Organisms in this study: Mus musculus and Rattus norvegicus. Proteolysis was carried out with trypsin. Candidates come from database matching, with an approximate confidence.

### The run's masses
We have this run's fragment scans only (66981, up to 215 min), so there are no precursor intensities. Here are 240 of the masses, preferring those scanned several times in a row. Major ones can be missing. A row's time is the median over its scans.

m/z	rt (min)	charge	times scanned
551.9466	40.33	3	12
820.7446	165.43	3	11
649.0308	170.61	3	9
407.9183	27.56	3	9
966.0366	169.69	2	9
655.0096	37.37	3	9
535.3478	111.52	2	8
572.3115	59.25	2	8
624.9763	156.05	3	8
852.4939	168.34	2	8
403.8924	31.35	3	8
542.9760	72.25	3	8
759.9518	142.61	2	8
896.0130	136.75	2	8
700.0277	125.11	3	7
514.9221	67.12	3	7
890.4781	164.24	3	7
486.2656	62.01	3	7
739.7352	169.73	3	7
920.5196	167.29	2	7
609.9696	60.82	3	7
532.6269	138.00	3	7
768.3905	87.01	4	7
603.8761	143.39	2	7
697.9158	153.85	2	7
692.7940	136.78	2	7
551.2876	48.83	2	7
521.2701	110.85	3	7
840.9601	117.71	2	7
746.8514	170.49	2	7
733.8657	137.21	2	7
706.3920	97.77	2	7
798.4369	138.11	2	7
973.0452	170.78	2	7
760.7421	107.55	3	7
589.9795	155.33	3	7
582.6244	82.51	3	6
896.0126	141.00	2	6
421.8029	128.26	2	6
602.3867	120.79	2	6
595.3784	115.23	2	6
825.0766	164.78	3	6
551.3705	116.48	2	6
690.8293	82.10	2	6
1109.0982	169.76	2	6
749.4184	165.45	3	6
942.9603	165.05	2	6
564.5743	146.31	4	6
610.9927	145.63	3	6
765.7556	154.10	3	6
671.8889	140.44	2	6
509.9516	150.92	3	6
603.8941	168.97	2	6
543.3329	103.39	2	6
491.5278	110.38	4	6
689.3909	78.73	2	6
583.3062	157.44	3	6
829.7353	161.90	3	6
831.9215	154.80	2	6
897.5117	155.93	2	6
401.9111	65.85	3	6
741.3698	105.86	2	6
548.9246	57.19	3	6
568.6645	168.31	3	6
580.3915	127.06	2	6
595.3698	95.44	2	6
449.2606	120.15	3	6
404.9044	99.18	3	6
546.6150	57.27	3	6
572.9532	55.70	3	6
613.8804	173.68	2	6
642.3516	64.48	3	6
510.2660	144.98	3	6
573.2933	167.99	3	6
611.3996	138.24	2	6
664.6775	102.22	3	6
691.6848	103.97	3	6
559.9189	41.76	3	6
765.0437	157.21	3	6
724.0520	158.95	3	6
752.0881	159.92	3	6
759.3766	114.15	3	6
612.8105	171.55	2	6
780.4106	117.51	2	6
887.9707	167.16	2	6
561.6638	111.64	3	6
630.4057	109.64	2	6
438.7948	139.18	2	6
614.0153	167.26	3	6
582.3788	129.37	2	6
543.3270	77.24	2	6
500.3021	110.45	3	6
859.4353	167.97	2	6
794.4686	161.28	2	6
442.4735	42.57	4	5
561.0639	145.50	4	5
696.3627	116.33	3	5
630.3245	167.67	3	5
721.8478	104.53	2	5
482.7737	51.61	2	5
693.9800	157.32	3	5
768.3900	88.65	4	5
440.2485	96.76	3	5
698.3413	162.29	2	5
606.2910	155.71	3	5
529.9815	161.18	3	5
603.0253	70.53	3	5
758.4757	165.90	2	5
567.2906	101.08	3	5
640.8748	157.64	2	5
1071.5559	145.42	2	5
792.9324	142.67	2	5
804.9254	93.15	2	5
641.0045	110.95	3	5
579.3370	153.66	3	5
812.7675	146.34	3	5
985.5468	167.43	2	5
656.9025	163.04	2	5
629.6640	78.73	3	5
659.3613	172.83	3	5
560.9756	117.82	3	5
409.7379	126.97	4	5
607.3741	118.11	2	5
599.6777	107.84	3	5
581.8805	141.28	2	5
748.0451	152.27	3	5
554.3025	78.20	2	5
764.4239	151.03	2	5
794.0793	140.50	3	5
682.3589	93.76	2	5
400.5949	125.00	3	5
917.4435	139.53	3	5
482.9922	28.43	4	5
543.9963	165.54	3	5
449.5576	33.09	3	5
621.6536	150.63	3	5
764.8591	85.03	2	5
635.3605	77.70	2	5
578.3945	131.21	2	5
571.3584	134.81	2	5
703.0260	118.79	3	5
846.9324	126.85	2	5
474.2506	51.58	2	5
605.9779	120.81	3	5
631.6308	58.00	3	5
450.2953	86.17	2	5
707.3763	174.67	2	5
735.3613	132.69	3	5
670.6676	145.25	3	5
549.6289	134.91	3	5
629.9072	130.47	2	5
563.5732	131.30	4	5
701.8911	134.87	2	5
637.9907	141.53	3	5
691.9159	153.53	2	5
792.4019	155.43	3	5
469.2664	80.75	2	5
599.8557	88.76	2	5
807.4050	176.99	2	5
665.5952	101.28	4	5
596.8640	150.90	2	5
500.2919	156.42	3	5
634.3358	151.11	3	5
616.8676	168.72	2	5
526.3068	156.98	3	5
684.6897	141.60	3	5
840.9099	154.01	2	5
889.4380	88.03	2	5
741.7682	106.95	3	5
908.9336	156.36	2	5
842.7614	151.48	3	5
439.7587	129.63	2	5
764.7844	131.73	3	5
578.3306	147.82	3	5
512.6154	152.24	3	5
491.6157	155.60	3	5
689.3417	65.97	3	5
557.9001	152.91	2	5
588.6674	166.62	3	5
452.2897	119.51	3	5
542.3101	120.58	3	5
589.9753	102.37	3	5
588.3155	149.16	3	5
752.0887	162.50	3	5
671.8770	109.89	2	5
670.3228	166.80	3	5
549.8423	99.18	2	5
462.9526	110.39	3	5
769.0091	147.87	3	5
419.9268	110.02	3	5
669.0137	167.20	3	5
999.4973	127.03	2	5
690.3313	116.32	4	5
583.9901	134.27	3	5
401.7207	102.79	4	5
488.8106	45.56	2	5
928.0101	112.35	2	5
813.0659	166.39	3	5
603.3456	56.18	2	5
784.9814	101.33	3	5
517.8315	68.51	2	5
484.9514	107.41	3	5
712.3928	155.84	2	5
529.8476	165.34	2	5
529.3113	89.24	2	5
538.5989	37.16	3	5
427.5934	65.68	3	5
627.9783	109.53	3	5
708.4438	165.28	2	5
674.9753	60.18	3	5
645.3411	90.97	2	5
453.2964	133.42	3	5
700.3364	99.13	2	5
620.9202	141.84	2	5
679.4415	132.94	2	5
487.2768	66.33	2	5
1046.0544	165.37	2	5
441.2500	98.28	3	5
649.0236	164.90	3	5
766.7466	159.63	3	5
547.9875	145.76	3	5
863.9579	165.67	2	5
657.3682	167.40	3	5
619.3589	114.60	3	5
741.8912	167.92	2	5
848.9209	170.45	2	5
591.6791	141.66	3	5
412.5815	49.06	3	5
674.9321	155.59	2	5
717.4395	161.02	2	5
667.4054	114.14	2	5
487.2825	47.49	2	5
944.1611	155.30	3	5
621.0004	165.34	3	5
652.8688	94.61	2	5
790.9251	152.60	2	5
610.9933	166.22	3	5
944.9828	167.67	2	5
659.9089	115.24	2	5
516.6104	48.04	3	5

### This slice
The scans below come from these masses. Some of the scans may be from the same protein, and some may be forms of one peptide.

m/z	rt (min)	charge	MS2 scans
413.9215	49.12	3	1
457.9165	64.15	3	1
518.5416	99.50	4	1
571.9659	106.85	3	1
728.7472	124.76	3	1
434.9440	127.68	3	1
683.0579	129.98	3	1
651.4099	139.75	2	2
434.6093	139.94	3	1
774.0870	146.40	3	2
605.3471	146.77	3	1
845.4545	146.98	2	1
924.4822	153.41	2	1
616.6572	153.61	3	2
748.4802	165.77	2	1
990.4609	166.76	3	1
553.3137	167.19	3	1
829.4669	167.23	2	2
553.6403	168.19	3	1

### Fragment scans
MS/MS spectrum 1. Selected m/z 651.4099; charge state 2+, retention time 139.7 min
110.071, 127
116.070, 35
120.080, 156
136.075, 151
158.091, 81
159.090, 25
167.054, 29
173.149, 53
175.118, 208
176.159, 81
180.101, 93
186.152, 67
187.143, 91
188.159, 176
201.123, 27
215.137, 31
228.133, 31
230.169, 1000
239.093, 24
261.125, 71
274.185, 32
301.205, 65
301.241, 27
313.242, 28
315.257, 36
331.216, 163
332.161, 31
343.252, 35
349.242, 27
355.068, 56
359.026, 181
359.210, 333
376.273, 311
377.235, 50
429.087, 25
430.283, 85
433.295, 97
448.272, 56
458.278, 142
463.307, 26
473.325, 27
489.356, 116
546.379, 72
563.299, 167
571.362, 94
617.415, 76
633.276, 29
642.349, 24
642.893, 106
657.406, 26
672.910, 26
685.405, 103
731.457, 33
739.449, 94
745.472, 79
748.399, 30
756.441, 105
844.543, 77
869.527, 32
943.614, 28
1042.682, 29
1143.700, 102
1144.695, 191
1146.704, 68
Peak assignments:
m/z 230.169: cleaved tag
m/z 331.216: a(1)
m/z 359.210: b(1)
m/z 376.273: y(1)
m/z 430.283: a(2)
m/z 433.295: y(2)
m/z 458.278: b(2)
m/z 546.379: y(3)
m/z 571.362: b(3)
m/z 617.415: y(4)
m/z 642.893: precursor-NH3++
m/z 657.406: a(4)
m/z 685.405: b(4)
m/z 731.457: y(5)
m/z 756.441: b(5)
m/z 844.543: y(6)
m/z 869.527: b(6)
m/z 943.614: y(7)
Putative peptide: (+229.16)-EVLNALGK(+229.16)
ID confidence: very strong, 99%
Protein: Amine oxidase [flavin-containing] A (Maoa, P21396, Rattus norvegicus)

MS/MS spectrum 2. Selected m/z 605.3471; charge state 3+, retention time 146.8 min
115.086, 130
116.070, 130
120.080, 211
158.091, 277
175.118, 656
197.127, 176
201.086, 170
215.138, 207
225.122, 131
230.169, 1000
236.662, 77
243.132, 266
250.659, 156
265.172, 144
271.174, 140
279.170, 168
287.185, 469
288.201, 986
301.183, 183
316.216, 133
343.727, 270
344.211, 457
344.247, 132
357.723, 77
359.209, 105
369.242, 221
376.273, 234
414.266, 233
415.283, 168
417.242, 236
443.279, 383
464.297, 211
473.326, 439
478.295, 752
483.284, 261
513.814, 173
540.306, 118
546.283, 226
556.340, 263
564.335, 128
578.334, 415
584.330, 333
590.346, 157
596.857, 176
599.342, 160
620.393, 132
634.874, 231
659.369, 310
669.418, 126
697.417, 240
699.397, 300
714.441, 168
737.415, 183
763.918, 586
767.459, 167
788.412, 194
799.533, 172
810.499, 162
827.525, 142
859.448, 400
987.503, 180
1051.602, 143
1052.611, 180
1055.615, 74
Peak assignments:
m/z 158.091: y(1)-NH3
m/z 175.118: y(1)
m/z 197.127: internal TL-H2O
m/z 201.086: internal AE
m/z 215.138: internal TL
m/z 225.122: internal EL-H2O
m/z 230.169: cleaved tag
m/z 243.132: internal EL
m/z 250.659: b(2)++
m/z 271.174: y(2)-NH3
m/z 288.201: y(2)
m/z 301.183: b(3)++
m/z 357.723: b(4)++
m/z 414.266: b(5)++
m/z 417.242: y(3)
m/z 478.295: b(6)++
m/z 483.284: b(2)-NH3
m/z 513.814: b(7)++
m/z 546.283: y(4)
m/z 578.334: b(8)++
m/z 584.330: b(3)-NH3
m/z 599.342: precursor-H2O+++
m/z 634.874: b(9)++
m/z 659.369: y(5)
m/z 697.417: b(4)-NH3
m/z 699.397: b(10)++
m/z 714.441: b(4)
m/z 763.918: b(11)++
m/z 788.412: y(6)
m/z 799.533: a(5)
m/z 810.499: b(5)-NH3
m/z 827.525: b(5)
m/z 859.448: y(7)
m/z 987.503: y(8)
Putative peptide: (+229.16)-RNTLLQAELEELR
ID confidence: very strong, 98%
Protein: Myosin-6 (Myh6, P02563, Rattus norvegicus)

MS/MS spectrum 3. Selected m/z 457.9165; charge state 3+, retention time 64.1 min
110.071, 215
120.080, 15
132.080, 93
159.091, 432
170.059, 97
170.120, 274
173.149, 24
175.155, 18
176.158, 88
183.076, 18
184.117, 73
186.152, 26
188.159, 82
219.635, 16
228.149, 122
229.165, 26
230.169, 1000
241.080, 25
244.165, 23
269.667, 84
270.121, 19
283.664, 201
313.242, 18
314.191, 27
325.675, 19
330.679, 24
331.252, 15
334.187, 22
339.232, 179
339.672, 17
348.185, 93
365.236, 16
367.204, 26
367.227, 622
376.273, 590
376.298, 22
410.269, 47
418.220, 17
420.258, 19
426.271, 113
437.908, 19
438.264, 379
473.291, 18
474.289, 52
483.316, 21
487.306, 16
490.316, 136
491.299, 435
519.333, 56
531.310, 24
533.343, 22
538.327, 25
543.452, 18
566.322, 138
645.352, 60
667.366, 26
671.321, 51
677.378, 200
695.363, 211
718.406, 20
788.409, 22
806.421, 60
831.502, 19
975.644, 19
Peak assignments:
m/z 110.071: immonium H
m/z 159.091: immonium W
m/z 184.117: b(1)++
m/z 219.635: b(2)++
m/z 230.169: cleaved tag
m/z 283.664: b(3)++
m/z 330.679: y(3)-NH3++
m/z 339.232: a(1)
m/z 339.672: b(4)-NH3++
m/z 348.185: b(4)++
m/z 367.227: b(1)
m/z 376.273: y(1)
m/z 410.269: a(2)
m/z 438.264: b(2)
m/z 473.291: y(2)-H2O
m/z 491.299: y(2)
m/z 538.327: a(3)
m/z 566.322: b(3)
m/z 667.366: a(4)
m/z 677.378: y(3)
m/z 695.363: b(4)
m/z 788.409: y(4)-H2O
m/z 806.421: y(4)
Putative peptide: (+229.16)-HAQEWDK(+229.16)
ID confidence: very strong, 99%
Protein: Amine oxidase [flavin-containing] A (Maoa, P21396, Rattus norvegicus)

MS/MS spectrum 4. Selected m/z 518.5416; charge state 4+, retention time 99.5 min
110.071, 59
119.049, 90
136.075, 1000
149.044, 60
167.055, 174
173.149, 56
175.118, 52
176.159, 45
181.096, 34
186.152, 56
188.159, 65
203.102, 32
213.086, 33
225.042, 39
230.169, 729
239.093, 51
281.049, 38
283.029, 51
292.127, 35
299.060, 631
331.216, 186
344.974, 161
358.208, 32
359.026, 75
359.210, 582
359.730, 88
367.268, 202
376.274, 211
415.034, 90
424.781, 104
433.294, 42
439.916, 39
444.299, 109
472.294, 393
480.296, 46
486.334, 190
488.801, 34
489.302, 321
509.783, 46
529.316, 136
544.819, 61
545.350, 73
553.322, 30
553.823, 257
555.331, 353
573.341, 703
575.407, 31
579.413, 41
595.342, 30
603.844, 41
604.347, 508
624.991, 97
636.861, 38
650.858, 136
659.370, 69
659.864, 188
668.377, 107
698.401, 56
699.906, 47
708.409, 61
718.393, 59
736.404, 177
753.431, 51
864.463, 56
Peak assignments:
m/z 136.075: immonium Y
m/z 230.169: cleaved tag
m/z 292.127: internal YQ
m/z 331.216: a(1)
m/z 359.210: b(1)
m/z 367.268: y(2)++
m/z 376.274: y(1)
m/z 424.781: y(3)++
m/z 444.299: a(2)
m/z 472.294: b(2)
m/z 480.296: y(4)-H2O++
m/z 489.302: y(4)++
m/z 544.819: y(5)-H2O++
m/z 545.350: a(3)
m/z 553.823: y(5)++
m/z 555.331: b(3)-H2O
m/z 573.341: b(3)
m/z 595.342: y(6)-H2O++
m/z 604.347: y(6)++
m/z 659.370: y(7)-H2O++
m/z 659.864: y(7)-NH3++
m/z 668.377: y(7)++
m/z 708.409: a(4)
m/z 718.393: b(4)-H2O
m/z 736.404: b(4)
m/z 864.463: b(5)
Putative peptide: (+229.16)-ELTYQTEEDK(+229.16)K(+229.16)
ID confidence: very strong, 99%
Protein: Myosin-6 (Myh6, P02563, Rattus norvegicus)

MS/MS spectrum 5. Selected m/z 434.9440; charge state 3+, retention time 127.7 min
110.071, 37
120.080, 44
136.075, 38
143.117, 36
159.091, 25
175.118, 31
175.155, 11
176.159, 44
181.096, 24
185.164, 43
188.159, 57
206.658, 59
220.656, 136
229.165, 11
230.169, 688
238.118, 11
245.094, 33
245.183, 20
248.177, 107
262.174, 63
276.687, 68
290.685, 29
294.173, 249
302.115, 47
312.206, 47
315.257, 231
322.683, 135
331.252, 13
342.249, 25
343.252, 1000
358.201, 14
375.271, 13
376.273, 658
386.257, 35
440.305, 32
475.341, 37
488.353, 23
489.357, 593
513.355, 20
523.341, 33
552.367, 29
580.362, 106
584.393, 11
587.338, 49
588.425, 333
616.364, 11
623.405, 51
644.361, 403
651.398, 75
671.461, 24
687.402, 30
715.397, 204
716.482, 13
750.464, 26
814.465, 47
Peak assignments:
m/z 230.169: cleaved tag
m/z 245.094: internal PM(+15.99)
m/z 245.183: y(2)++
m/z 302.115: internal PM(+15.99)G
m/z 315.257: a(1)
m/z 343.252: b(1)
m/z 376.273: y(1)
m/z 440.305: b(2)
m/z 489.357: y(2)
m/z 523.341: b(3)-CH4SO
m/z 580.362: b(4)-CH4SO
m/z 587.338: b(3)
m/z 588.425: y(3)
m/z 616.364: a(4)
m/z 644.361: b(4)
m/z 651.398: b(5)-CH4SO
m/z 687.402: a(5)
m/z 715.397: b(5)
m/z 716.482: y(5)
m/z 750.464: b(6)-CH4SO
m/z 814.465: b(6)
Putative peptide: (+229.16)-LPM(+15.99)GAVIK(+229.16)
ID confidence: very strong, 99%
Protein: Amine oxidase [flavin-containing] A (Maoa, P21396, Rattus norvegicus)

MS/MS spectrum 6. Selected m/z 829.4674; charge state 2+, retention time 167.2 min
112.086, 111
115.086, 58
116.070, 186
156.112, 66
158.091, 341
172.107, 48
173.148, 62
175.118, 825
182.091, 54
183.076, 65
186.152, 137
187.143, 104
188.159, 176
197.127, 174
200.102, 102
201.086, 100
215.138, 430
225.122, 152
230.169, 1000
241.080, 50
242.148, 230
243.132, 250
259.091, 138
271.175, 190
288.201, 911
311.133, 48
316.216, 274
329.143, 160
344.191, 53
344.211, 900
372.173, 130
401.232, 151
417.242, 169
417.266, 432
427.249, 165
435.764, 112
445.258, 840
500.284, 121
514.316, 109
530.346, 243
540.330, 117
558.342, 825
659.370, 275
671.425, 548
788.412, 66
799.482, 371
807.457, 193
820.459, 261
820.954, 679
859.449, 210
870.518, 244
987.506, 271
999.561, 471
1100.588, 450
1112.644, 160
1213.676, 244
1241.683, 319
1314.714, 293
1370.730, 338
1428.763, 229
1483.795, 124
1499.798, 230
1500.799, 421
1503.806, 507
Against scan 2, this peptide measures about 156.10 Da lighter. Shared peaks include scan 2's y(1), y(2), y(3), y(5), y(6), y(7) and y(8). Shifted by that mass: scan 2's b(4) to 558.342 (b(3) here), b(5) to 671.425 (b(4) here).
Peak assignments:
m/z 112.086: immonium R-NH3
m/z 158.091: y(1)-NH3
m/z 172.107: internal QA-CO
m/z 175.118: y(1)
m/z 183.076: internal AE-H2O
m/z 187.143: internal TL-CO
m/z 197.127: internal TL-H2O
m/z 200.102: internal QA
m/z 201.086: internal AE
m/z 215.138: internal TL
m/z 225.122: internal EL-H2O
m/z 230.169: cleaved tag
m/z 241.080: internal EE-H2O
m/z 242.148: internal LQ
m/z 243.132: internal EL
m/z 259.091: internal EE
m/z 271.175: y(2)-NH3
m/z 288.201: y(2)
m/z 311.133: internal QAE-H2O
m/z 316.216: a(1)
m/z 329.143: internal QAE
m/z 344.211: b(1)
m/z 372.173: internal ELE
m/z 417.242: y(3)
m/z 417.266: a(2)
m/z 427.249: b(2)-H2O
m/z 445.258: b(2)
m/z 530.346: a(3)
m/z 540.330: b(3)-H2O
m/z 558.342: b(3)
m/z 659.370: y(5)
m/z 671.425: b(4)
m/z 788.412: y(6)
m/z 799.482: b(5)
m/z 820.459: precursor-H2O++
m/z 820.954: precursor-NH3++
m/z 859.449: y(7)
m/z 870.518: b(6)
m/z 987.506: y(8)
m/z 999.561: b(7)
m/z 1100.588: y(9)
m/z 1112.644: b(8)
m/z 1213.676: y(10)
m/z 1241.683: b(9)
m/z 1314.714: y(11)
m/z 1370.730: b(10)
Putative peptide: (+229.16)-NTLLQAELEELR
ID confidence: very strong, 99%
Protein: Myosin-6 (Myh6, P02563, Rattus norvegicus)

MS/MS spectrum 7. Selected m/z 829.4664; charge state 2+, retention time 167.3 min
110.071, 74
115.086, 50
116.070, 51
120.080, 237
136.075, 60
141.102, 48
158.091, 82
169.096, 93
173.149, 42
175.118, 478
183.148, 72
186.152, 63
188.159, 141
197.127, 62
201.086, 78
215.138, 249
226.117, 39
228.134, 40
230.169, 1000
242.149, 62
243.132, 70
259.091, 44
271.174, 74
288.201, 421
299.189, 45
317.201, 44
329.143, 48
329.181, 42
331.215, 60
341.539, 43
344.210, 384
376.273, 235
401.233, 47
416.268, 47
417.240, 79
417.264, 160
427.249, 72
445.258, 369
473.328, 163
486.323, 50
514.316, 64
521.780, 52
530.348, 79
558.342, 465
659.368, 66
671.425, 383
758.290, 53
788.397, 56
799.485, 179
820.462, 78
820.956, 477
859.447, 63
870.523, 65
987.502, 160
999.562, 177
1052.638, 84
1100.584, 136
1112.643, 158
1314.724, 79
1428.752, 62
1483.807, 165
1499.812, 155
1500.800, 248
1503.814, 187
Same precursor as scan 6 and at about the same time. The peaks in common include that scan's y(1), y(2), y(3), y(5), y(7), y(8), y(9) and y(11).
Peak assignments:
m/z 158.091: y(1)-NH3
m/z 175.118: y(1)
m/z 197.127: internal TL-H2O
m/z 201.086: internal AE
m/z 215.138: internal TL
m/z 230.169: cleaved tag
m/z 242.149: internal LQ
m/z 243.132: internal EL
m/z 259.091: internal EE
m/z 271.174: y(2)-NH3
m/z 288.201: y(2)
m/z 329.143: internal QAE
m/z 344.210: b(1)
m/z 417.240: y(3)
m/z 417.264: a(2)
m/z 427.249: b(2)-H2O
m/z 445.258: b(2)
m/z 530.348: a(3)
m/z 558.342: b(3)
m/z 659.368: y(5)
m/z 671.425: b(4)
m/z 799.485: b(5)
m/z 820.462: precursor-H2O++
m/z 820.956: precursor-NH3++
m/z 859.447: y(7)
m/z 870.523: b(6)
m/z 987.502: y(8)
m/z 999.562: b(7)
m/z 1100.584: y(9)
m/z 1112.643: b(8)
m/z 1314.724: y(11)
m/z 1483.807: b(11)
Putative peptide: (+229.16)-NTLLQAELEELR
ID confidence: very strong, 99%
Protein: Myosin-6 (Myh6, P02563, Rattus norvegicus)

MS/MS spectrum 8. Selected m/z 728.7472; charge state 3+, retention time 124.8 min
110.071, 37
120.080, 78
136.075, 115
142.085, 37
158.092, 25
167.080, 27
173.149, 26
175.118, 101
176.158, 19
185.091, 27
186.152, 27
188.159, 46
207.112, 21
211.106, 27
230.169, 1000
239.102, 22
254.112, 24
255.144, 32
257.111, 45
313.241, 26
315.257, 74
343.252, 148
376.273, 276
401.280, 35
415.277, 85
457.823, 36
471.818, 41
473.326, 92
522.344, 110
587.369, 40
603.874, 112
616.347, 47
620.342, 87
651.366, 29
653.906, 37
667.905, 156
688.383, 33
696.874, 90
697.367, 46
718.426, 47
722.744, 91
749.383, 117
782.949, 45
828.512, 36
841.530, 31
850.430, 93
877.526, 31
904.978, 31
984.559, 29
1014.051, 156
Peak assignments:
m/z 136.075: immonium Y
m/z 230.169: cleaved tag
m/z 315.257: a(1)
m/z 343.252: b(1)
m/z 376.273: y(1)
m/z 415.277: b(3)++
m/z 471.818: b(4)++
m/z 522.344: b(5)++
m/z 603.874: b(6)++
m/z 620.342: y(3)
m/z 667.905: b(7)++
m/z 718.426: b(8)++
m/z 722.744: precursor-H2O+++
m/z 749.383: y(4)
m/z 782.949: b(9)++
m/z 850.430: y(5)
m/z 904.978: b(11)++
Putative peptide: (+229.16)-IK(+229.16)ELTYQTEEDK(+229.16)
ID confidence: very strong, 99%
Protein: Myosin-6 (Myh6, P02563, Rattus norvegicus)

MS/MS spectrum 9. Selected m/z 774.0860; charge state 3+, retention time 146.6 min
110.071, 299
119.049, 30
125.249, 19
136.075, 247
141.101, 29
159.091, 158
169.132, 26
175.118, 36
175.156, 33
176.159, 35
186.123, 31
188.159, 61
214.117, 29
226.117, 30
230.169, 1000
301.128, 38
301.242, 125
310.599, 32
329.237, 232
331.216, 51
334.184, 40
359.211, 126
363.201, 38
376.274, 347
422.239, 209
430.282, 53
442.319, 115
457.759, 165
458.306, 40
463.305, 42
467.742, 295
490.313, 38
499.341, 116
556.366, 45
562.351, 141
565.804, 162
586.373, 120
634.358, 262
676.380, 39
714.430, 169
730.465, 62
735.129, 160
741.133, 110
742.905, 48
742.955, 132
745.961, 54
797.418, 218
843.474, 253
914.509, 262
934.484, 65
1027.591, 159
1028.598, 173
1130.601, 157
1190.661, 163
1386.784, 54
Peak assignments:
m/z 110.071: immonium H
m/z 136.075: immonium Y
m/z 230.169: cleaved tag
m/z 301.128: internal HY
m/z 301.242: a(1)
m/z 329.237: b(1)
m/z 334.184: internal PVH
m/z 376.274: y(1)
m/z 442.319: b(2)
m/z 467.742: y(5)++
m/z 499.341: b(3)
m/z 565.804: y(7)++
m/z 586.373: b(4)
m/z 634.358: y(3)
m/z 714.430: b(5)
m/z 797.418: y(4)
m/z 843.474: b(6)
m/z 914.509: b(7)
m/z 934.484: y(5)
m/z 1027.591: b(8)
m/z 1028.598: b(8) iso1
m/z 1130.601: y(7)
m/z 1190.661: b(9)
m/z 1386.784: b(11)
Putative peptide: (+229.16)-VLGSQEALYPVHYEEK(+229.16)
ID confidence: very strong, 99%
Protein: Amine oxidase [flavin-containing] A (Maoa, P21396, Rattus norvegicus)

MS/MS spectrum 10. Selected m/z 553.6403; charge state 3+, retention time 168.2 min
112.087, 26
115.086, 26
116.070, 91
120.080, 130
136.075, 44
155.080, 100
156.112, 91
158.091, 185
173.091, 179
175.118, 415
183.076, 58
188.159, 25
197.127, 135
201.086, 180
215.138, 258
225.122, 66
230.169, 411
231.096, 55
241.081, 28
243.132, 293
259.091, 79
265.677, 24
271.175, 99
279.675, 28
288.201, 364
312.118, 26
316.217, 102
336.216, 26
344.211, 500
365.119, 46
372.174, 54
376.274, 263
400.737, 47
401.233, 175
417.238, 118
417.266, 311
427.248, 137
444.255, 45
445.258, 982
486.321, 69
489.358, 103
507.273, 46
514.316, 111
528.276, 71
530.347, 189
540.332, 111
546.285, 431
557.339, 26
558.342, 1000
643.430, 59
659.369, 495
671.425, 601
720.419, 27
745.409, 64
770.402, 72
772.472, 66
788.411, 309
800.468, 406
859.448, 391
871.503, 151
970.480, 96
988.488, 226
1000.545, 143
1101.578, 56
Against scan 6, the neutral mass is about 0.98 Da heavier. Recurring here: scan 6's b(2), b(3), b(4), y(1), y(2), y(5), y(6) and y(7). Shifted by that mass: that scan's b(5) to 800.468, b(6) to 871.503, b(7) to 1000.545, y(8) to 988.488, y(9) to 1101.578.
Peak assignments:
m/z 112.087: immonium R-NH3
m/z 158.091: y(1)-NH3
m/z 173.091: internal Q(+0.98)A-CO
m/z 175.118: y(1)
m/z 197.127: internal TL-H2O
m/z 201.086: internal Q(+0.98)A
m/z 215.138: internal TL
m/z 230.169: cleaved tag
m/z 231.096: internal EE-CO
m/z 241.081: internal EE-H2O
m/z 243.132: internal LQ(+0.98)
m/z 259.091: internal EE
m/z 271.175: y(2)-NH3
m/z 288.201: y(2)
m/z 316.217: a(1)
m/z 344.211: b(1)
m/z 372.174: internal ELE
m/z 417.266: a(2)
m/z 427.248: b(2)-H2O
m/z 445.258: b(2)
m/z 528.276: y(4)-H2O
m/z 530.347: a(3)
m/z 540.332: b(3)-H2O
m/z 546.285: y(4)
m/z 558.342: b(3)
m/z 643.430: a(4)
m/z 659.369: y(5)
m/z 671.425: b(4)
m/z 770.402: y(6)-H2O
m/z 772.472: a(5)
m/z 788.411: y(6)
m/z 800.468: b(5)
m/z 859.448: y(7)
m/z 871.503: b(6)
m/z 970.480: y(8)-H2O
m/z 988.488: y(8)
m/z 1000.545: b(7)
m/z 1101.578: y(9)
Putative peptide: (+229.16)-NTLLQ(+0.98)AELEELR
ID confidence: very strong, 99%
Protein: Myosin-6 (Myh6, P02563, Rattus norvegicus)

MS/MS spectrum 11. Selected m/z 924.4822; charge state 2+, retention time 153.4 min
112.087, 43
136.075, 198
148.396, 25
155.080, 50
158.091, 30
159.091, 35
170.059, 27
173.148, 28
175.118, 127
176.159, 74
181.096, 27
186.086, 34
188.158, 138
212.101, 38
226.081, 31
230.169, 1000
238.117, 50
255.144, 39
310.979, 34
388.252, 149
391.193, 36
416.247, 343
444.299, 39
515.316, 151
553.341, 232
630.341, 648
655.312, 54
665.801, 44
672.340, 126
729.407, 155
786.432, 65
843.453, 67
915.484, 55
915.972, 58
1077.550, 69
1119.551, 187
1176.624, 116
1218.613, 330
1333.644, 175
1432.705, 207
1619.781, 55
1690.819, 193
Peak assignments:
m/z 112.087: immonium R-NH3
m/z 136.075: immonium Y
m/z 155.080: internal GP
m/z 158.091: y(1)-NH3
m/z 159.091: immonium W
m/z 175.118: y(1)
m/z 186.086: internal GGA
m/z 230.169: cleaved tag
m/z 388.252: a(1)
m/z 391.193: internal GAYV
m/z 416.247: b(1)
m/z 515.316: b(2)
m/z 630.341: b(3)
m/z 655.312: y(6)-NH3
m/z 672.340: y(6)
m/z 729.407: b(4)
m/z 786.432: b(5)
m/z 843.453: b(6)
m/z 915.484: precursor-H2O++
m/z 915.972: precursor-NH3++
m/z 1077.550: b(8)
m/z 1119.551: y(11)
m/z 1176.624: b(9)
m/z 1218.613: y(12)
m/z 1333.644: y(13)
m/z 1432.705: y(14)
Putative peptide: (+229.16)-WVDVGGAYVGPTQNR
ID confidence: very strong, 99%
Protein: Amine oxidase [flavin-containing] A (Maoa, P21396, Rattus norvegicus)

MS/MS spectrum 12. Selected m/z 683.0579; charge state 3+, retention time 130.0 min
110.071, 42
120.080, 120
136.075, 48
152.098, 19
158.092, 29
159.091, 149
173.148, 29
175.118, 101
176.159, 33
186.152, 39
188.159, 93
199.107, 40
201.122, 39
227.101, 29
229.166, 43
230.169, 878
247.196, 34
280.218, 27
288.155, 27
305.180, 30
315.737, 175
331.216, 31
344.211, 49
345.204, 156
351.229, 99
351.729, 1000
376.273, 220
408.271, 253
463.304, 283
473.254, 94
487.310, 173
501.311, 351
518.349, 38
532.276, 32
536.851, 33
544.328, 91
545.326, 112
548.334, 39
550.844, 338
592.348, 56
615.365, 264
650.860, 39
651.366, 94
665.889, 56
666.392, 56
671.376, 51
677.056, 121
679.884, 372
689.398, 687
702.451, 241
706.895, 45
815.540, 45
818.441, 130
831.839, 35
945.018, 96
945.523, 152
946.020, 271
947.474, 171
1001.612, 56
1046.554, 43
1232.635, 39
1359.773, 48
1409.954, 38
Peak assignments:
m/z 159.091: immonium W
m/z 199.107: internal EP-CO
m/z 227.101: internal EP
m/z 230.169: cleaved tag
m/z 345.204: y(4)++
m/z 351.729: b(2)++
m/z 376.273: y(1)
m/z 408.271: b(3)++
m/z 463.304: y(2)
m/z 501.311: b(4)++
m/z 550.844: b(5)++
m/z 592.348: y(3)
m/z 615.365: b(6)++
m/z 671.376: b(7)-NH3++
m/z 677.056: precursor-H2O+++
m/z 679.884: b(7)++
m/z 689.398: y(4)
m/z 702.451: b(2)
m/z 815.540: b(3)
m/z 818.441: y(5)
m/z 947.474: y(6)
m/z 1001.612: b(4)
m/z 1046.554: y(7)
m/z 1232.635: y(8)
Putative peptide: (+229.16)-K(+229.16)DIWVEEPESK(+229.16)
ID confidence: very strong, 99%
Protein: Amine oxidase [flavin-containing] A (Maoa, P21396, Rattus norvegicus)

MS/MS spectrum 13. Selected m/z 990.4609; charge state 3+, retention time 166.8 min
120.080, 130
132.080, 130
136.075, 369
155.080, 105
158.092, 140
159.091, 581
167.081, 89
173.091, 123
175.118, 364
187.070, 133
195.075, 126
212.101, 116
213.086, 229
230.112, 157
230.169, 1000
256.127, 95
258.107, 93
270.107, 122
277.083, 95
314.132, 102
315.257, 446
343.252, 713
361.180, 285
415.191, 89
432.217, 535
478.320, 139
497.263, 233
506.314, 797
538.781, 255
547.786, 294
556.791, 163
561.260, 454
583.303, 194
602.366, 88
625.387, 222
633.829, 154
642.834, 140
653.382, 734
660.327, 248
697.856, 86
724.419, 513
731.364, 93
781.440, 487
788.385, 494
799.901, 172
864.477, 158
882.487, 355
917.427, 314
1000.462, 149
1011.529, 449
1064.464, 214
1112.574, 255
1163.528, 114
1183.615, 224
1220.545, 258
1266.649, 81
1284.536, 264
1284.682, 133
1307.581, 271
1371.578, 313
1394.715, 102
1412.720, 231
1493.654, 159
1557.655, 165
Peak assignments:
m/z 120.080: immonium F
m/z 136.075: immonium Y
m/z 155.080: internal TA-H2O
m/z 158.092: y(1)-NH3
m/z 159.091: immonium W
m/z 173.091: internal TA
m/z 175.118: y(1)
m/z 187.070: internal EG
m/z 212.101: internal TQ-H2O
m/z 230.112: internal TQ
m/z 230.169: cleaved tag
m/z 258.107: internal EGA
m/z 277.083: internal M(+15.99)E
m/z 315.257: a(1)
m/z 343.252: b(1)
m/z 361.180: y(3)
m/z 415.191: y(4)-NH3
m/z 432.217: y(4)
m/z 478.320: a(2)
m/z 506.314: b(2)
m/z 561.260: y(5)
m/z 625.387: a(3)
m/z 653.382: b(3)
m/z 660.327: y(6)
m/z 724.419: b(4)
m/z 731.364: y(7)
m/z 781.440: b(5)
m/z 788.385: y(8)
m/z 864.477: b(6)-H2O
m/z 882.487: b(6)
m/z 917.427: y(9)
m/z 1000.462: y(10)-CH4SO
m/z 1011.529: b(7)
m/z 1064.464: y(10)
m/z 1112.574: b(8)
m/z 1163.528: y(11)-CH4SO
m/z 1183.615: b(9)
m/z 1220.545: y(12)-CH4SO
m/z 1266.649: b(10)-H2O
m/z 1284.536: y(12)
m/z 1307.581: y(13)-CH4SO
m/z 1371.578: y(13)
m/z 1394.715: b(11)-H2O
m/z 1412.720: b(11)
m/z 1493.654: y(14)-CH4SO
m/z 1557.655: y(14)
Putative peptide: (+229.16)-IYFAGTETATQWSGYM(+15.99)EGAVEAGER
ID confidence: very strong, 99%
Protein: Amine oxidase [flavin-containing] A (Maoa, P21396, Rattus norvegicus)

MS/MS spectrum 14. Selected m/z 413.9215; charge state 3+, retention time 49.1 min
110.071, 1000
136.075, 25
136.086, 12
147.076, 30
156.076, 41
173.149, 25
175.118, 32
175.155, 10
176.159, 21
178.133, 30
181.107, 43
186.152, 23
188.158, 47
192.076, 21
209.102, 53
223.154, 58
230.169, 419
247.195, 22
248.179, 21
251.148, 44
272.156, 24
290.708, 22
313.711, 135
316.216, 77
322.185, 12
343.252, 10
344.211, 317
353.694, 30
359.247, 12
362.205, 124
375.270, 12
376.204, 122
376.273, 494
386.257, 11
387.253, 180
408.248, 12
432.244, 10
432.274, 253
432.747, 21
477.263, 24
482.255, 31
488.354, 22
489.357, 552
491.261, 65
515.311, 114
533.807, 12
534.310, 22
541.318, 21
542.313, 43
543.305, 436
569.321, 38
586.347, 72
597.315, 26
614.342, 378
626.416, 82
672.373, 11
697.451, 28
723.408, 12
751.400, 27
Peak assignments:
m/z 110.071: immonium H
m/z 181.107: internal AH-CO
m/z 209.102: internal AH
m/z 223.154: internal HL-CO
m/z 230.169: cleaved tag
m/z 251.148: internal HL
m/z 313.711: y(3)++
m/z 316.216: a(1)
m/z 322.185: internal AHL
m/z 344.211: b(1)
m/z 359.247: y(1)-NH3
m/z 376.204: b(5)++
m/z 376.273: y(1)
m/z 387.253: a(2)
m/z 408.248: precursor-NH3+++
m/z 432.747: b(6)++
m/z 489.357: y(2)
m/z 515.311: a(3)
m/z 543.305: b(3)
m/z 586.347: a(4)
m/z 597.315: b(4)-NH3
m/z 614.342: b(4)
m/z 626.416: y(3)
m/z 697.451: y(4)
m/z 723.408: a(5)
m/z 751.400: b(5)
Putative peptide: (+229.16)-NAQAHLK(+229.16)
ID confidence: very strong, 99%
Protein: Myosin-6 (Myh6, P02563, Rattus norvegicus)

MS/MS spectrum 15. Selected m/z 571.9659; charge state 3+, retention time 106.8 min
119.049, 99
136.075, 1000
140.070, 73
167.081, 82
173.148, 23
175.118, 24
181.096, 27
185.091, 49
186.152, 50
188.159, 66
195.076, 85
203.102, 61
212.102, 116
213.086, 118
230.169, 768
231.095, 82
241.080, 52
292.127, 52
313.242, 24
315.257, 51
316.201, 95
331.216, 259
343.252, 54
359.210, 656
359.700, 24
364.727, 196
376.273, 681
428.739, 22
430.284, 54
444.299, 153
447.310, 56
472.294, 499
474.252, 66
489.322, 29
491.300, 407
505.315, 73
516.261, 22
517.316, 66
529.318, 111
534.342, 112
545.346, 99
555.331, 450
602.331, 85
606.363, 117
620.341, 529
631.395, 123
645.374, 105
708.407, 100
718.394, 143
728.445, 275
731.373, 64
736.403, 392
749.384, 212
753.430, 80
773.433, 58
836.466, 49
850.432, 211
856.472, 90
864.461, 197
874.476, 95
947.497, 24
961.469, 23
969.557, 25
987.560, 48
Relative to scan 4, this peptide measures about 357.26 Da lighter. Recurring here: scan 4's b(1), b(2), b(4), b(5) and y(1).
Peak assignments:
m/z 136.075: immonium Y
m/z 203.102: internal TE-CO
m/z 213.086: internal TE-H2O
m/z 230.169: cleaved tag
m/z 231.095: internal TE
m/z 292.127: internal YQ
m/z 331.216: a(1)
m/z 359.210: b(1)
m/z 376.273: y(1)
m/z 444.299: a(2)
m/z 472.294: b(2)
m/z 491.300: y(2)
m/z 545.346: a(3)
m/z 555.331: b(3)-H2O
m/z 602.331: y(3)-H2O
m/z 620.341: y(3)
m/z 708.407: a(4)
m/z 718.394: b(4)-H2O
m/z 731.373: y(4)-H2O
m/z 736.403: b(4)
m/z 749.384: y(4)
m/z 836.466: a(5)
m/z 850.432: y(5)
m/z 864.461: b(5)
m/z 947.497: b(6)-H2O
m/z 961.469: y(6)-NH3
Putative peptide: (+229.16)-ELTYQTEEDK(+229.16)
ID confidence: very strong, 99%
Protein: Myosin-6 (Myh6, P02563, Rattus norvegicus)

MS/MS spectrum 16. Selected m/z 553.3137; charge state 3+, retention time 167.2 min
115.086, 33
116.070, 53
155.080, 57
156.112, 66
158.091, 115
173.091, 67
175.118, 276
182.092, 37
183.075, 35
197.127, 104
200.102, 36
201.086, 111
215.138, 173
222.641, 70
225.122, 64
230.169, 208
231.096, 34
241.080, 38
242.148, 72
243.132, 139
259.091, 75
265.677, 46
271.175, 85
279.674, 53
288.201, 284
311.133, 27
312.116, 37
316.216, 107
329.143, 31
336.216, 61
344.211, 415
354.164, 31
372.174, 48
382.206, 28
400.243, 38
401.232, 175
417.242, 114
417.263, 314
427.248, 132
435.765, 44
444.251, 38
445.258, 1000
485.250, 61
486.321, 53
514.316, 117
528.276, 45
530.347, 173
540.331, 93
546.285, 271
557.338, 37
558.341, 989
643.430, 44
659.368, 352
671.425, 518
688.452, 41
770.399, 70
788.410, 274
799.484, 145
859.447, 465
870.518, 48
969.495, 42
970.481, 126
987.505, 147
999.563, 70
The same neutral mass as scan 6, at another charge and at about the same time. Recurring here: that scan's b(7), y(1), y(2), y(3), y(5), y(6), y(7) and y(8).
Peak assignments:
m/z 158.091: y(1)-NH3
m/z 173.091: internal AE-CO
m/z 175.118: y(1)
m/z 183.075: internal AE-H2O
m/z 197.127: internal TL-H2O
m/z 200.102: internal QA
m/z 201.086: internal AE
m/z 215.138: internal TL
m/z 225.122: internal EL-H2O
m/z 230.169: cleaved tag
m/z 231.096: internal EE-CO
m/z 241.080: internal EE-H2O
m/z 242.148: internal LQ
m/z 243.132: internal EL
m/z 259.091: internal EE
m/z 271.175: y(2)-NH3
m/z 288.201: y(2)
m/z 311.133: internal QAE-H2O
m/z 316.216: a(1)
m/z 329.143: internal QAE
m/z 344.211: b(1)
m/z 354.164: internal ELE-H2O
m/z 372.174: internal ELE
m/z 417.242: y(3)
m/z 417.263: a(2)
m/z 427.248: b(2)-H2O
m/z 445.258: b(2)
m/z 485.250: y(8)-H2O++
m/z 528.276: y(4)-H2O
m/z 530.347: a(3)
m/z 540.331: b(3)-H2O
m/z 546.285: y(4)
m/z 558.341: b(3)
m/z 643.430: a(4)
m/z 659.368: y(5)
m/z 671.425: b(4)
m/z 770.399: y(6)-H2O
m/z 788.410: y(6)
m/z 799.484: b(5)
m/z 859.447: y(7)
m/z 870.518: b(6)
m/z 969.495: y(8)-H2O
m/z 970.481: y(8)-NH3
m/z 987.505: y(8)
m/z 999.563: b(7)
Putative peptide: (+229.16)-NTLLQAELEELR
ID confidence: very strong, 99%
Protein: Myosin-6 (Myh6, P02563, Rattus norvegicus)

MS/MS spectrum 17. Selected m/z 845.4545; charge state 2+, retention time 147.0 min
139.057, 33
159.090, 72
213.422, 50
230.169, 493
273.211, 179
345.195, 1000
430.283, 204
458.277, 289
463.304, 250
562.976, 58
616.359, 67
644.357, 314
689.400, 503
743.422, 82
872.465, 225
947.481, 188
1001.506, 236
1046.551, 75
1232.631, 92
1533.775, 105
Against scan 12, the neutral mass is about 357.26 Da lighter. Shared peaks include scan 12's y(2), y(4), y(6), y(7) and y(8). Moved by the same mass: scan 12's b(2) to 345.195 (b(1) here), b(3) to 458.277 (b(2) here), b(4) to 644.357 (b(3) here).
Peak assignments:
m/z 159.090: immonium W
m/z 230.169: cleaved tag
m/z 345.195: b(1)
m/z 430.283: a(2)
m/z 458.277: b(2)
m/z 463.304: y(2)
m/z 616.359: a(3)
m/z 644.357: b(3)
m/z 689.400: y(4)
m/z 743.422: b(4)
m/z 872.465: b(5)
m/z 947.481: y(6)
m/z 1001.506: b(6)
m/z 1046.551: y(7)
m/z 1232.631: y(8)
Putative peptide: (+229.16)-DIWVEEPESK(+229.16)
ID confidence: very strong, 99%
Protein: Amine oxidase [flavin-containing] A (Maoa, P21396, Rattus norvegicus)

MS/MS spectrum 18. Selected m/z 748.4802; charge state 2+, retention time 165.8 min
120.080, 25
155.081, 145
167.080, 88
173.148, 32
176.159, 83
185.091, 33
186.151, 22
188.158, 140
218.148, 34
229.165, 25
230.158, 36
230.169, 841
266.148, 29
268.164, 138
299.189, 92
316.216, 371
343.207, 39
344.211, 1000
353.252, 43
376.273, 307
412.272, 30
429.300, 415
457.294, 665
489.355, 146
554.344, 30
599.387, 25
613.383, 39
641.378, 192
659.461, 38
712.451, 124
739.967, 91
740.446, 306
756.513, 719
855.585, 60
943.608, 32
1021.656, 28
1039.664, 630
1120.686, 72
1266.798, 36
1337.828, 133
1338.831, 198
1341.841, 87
Peak assignments:
m/z 155.081: internal PG
m/z 167.080: internal PS-H2O
m/z 185.091: internal PS
m/z 230.169: cleaved tag
m/z 268.164: internal PGL
m/z 316.216: a(1)
m/z 344.211: b(1)
m/z 376.273: y(1)
m/z 429.300: a(2)
m/z 457.294: b(2)
m/z 489.355: y(2)
m/z 554.344: b(3)
m/z 613.383: a(4)
m/z 641.378: b(4)
m/z 659.461: y(4)
m/z 712.451: a(5)
m/z 739.967: precursor-NH3++
m/z 740.446: b(5)
m/z 756.513: y(5)
m/z 855.585: y(6)
m/z 1021.656: y(8)-H2O
m/z 1039.664: y(8)
m/z 1120.686: b(9)
Putative peptide: (+229.16)-NLPSVPGLLK(+229.16)
ID confidence: very strong, 99%
Protein: Amine oxidase [flavin-containing] A (Maoa, P21396, Rattus norvegicus)

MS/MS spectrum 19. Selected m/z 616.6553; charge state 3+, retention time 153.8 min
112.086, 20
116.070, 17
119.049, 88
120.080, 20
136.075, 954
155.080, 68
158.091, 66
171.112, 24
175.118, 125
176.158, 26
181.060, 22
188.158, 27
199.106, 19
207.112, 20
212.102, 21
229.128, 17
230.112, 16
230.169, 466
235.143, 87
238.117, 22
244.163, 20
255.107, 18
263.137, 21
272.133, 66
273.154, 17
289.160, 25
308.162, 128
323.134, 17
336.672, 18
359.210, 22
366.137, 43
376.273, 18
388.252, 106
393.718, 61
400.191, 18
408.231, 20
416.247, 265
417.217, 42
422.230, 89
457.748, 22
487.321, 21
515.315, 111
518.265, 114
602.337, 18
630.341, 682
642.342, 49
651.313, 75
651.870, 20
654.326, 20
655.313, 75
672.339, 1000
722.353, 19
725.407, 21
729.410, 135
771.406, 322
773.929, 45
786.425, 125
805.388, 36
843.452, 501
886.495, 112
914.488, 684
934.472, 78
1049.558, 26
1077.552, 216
Same neutral mass as scan 11, at another charge and at about the same time. Recurring here: that scan's b(2), b(3), b(4), b(5), b(6), b(8), y(1) and y(6).
Peak assignments:
m/z 112.086: immonium R-NH3
m/z 136.075: immonium Y
m/z 155.080: internal GP
m/z 158.091: y(1)-NH3
m/z 171.112: internal PT-CO
m/z 175.118: y(1)
m/z 199.106: internal PT
m/z 212.102: internal TQ-H2O
m/z 230.112: internal TQ
m/z 230.169: cleaved tag
m/z 235.143: internal YV-CO
m/z 263.137: internal YV
m/z 272.133: y(2)-NH3
m/z 289.160: y(2)
m/z 308.162: y(5)++
m/z 336.672: y(6)++
m/z 388.252: a(1)
m/z 400.191: y(3)-NH3
m/z 416.247: b(1)
m/z 417.217: y(3)
m/z 487.321: a(2)
m/z 515.315: b(2)
m/z 518.265: y(4)
m/z 630.341: b(3)
m/z 654.326: y(6)-H2O
m/z 655.313: y(6)-NH3
m/z 672.339: y(6)
m/z 729.410: b(4)
m/z 771.406: y(7)
m/z 786.425: b(5)
m/z 843.452: b(6)
m/z 886.495: a(7)
m/z 914.488: b(7)
m/z 934.472: y(8)
m/z 1049.558: a(8)
m/z 1077.552: b(8)
Putative peptide: (+229.16)-WVDVGGAYVGPTQNR
ID confidence: very strong, 99%
Protein: Amine oxidase [flavin-containing] A (Maoa, P21396, Rattus norvegicus)

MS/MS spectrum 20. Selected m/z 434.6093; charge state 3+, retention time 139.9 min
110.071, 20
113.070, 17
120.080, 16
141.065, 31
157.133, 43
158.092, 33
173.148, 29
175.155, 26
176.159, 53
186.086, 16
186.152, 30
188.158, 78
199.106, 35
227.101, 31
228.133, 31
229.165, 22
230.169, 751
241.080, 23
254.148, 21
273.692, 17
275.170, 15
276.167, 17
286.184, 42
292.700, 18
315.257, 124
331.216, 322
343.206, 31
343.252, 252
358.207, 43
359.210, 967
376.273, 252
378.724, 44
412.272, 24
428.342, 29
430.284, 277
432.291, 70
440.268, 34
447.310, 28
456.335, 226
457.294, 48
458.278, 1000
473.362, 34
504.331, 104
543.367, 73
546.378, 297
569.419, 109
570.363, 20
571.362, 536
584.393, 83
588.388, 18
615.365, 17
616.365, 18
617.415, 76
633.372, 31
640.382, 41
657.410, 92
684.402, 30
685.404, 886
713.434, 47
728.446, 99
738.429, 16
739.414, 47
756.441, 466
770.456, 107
Same neutral mass as scan 1, at another charge and at about the same time. Recurring here: that scan's b(1), b(2), b(3), b(4), b(5), y(1), y(3) and y(4).
Peak assignments:
m/z 158.092: internal NA-CO
m/z 186.086: internal NA
m/z 228.133: internal LN
m/z 230.169: cleaved tag
m/z 273.692: y(3)++
m/z 331.216: a(1)
m/z 359.210: b(1)
m/z 376.273: y(1)
m/z 430.284: a(2)
m/z 440.268: b(2)-H2O
m/z 458.278: b(2)
m/z 543.367: a(3)
m/z 546.378: y(3)
m/z 571.362: b(3)
m/z 617.415: y(4)
m/z 657.410: a(4)
m/z 685.404: b(4)
m/z 728.446: a(5)
m/z 738.429: b(5)-H2O
m/z 739.414: b(5)-NH3
m/z 756.441: b(5)
Putative peptide: (+229.16)-EVLNALGK(+229.16)
ID confidence: very strong, 99%
Protein: Amine oxidase [flavin-containing] A (Maoa, P21396, Rattus norvegicus)

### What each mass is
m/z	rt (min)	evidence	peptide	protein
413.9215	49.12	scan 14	(+229.16)-NAQAHLK(+229.16)	Myh6
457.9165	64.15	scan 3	(+229.16)-HAQEWDK(+229.16)	Maoa
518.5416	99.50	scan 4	(+229.16)-ELTYQTEEDK(+229.16)K(+229.16)	Myh6
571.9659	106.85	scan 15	(+229.16)-ELTYQTEEDK(+229.16)	Myh6
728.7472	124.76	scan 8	(+229.16)-IK(+229.16)ELTYQTEEDK(+229.16)	Myh6
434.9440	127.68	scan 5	(+229.16)-LPM(+15.99)GAVIK(+229.16)	Maoa
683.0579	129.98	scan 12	(+229.16)-K(+229.16)DIWVEEPESK(+229.16)	Maoa
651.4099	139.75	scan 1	(+229.16)-EVLNALGK(+229.16)	Maoa
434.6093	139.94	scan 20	(+229.16)-EVLNALGK(+229.16)	Maoa
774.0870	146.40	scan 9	(+229.16)-VLGSQEALYPVHYEEK(+229.16)	Maoa
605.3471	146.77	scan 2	(+229.16)-RNTLLQAELEELR	Myh6
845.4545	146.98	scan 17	(+229.16)-DIWVEEPESK(+229.16)	Maoa
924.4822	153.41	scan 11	(+229.16)-WVDVGGAYVGPTQNR	Maoa
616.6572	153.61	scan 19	(+229.16)-WVDVGGAYVGPTQNR	Maoa
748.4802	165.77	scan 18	(+229.16)-NLPSVPGLLK(+229.16)	Maoa
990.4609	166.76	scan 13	(+229.16)-IYFAGTETATQWSGYM(+15.99)EGAVEAGER	Maoa
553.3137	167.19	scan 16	(+229.16)-NTLLQAELEELR	Myh6
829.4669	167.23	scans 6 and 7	(+229.16)-NTLLQAELEELR	Myh6
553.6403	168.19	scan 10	(+229.16)-NTLLQ(+0.98)AELEELR	Myh6

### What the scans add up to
- Scans 1, 3, 5, 9, 11, 12, 13, 17, 18, 19 and 20: 9 peptides of Amine oxidase [flavin-containing] A (Maoa, P21396, Rattus norvegicus). These scans cover residues 62-76, 148-154, 298-305, 380-395, 430-454, 458-465, 469-479 and 494-503 of its 526 residues.
- Scans 2, 4, 6, 7, 8, 10, 14, 15 and 16: 6 peptides of Myosin-6 (Myh6, P02563, Rattus norvegicus). These scans cover residues 1646-1652, 1678-1690 and 1848-1860 of its 1938 residues.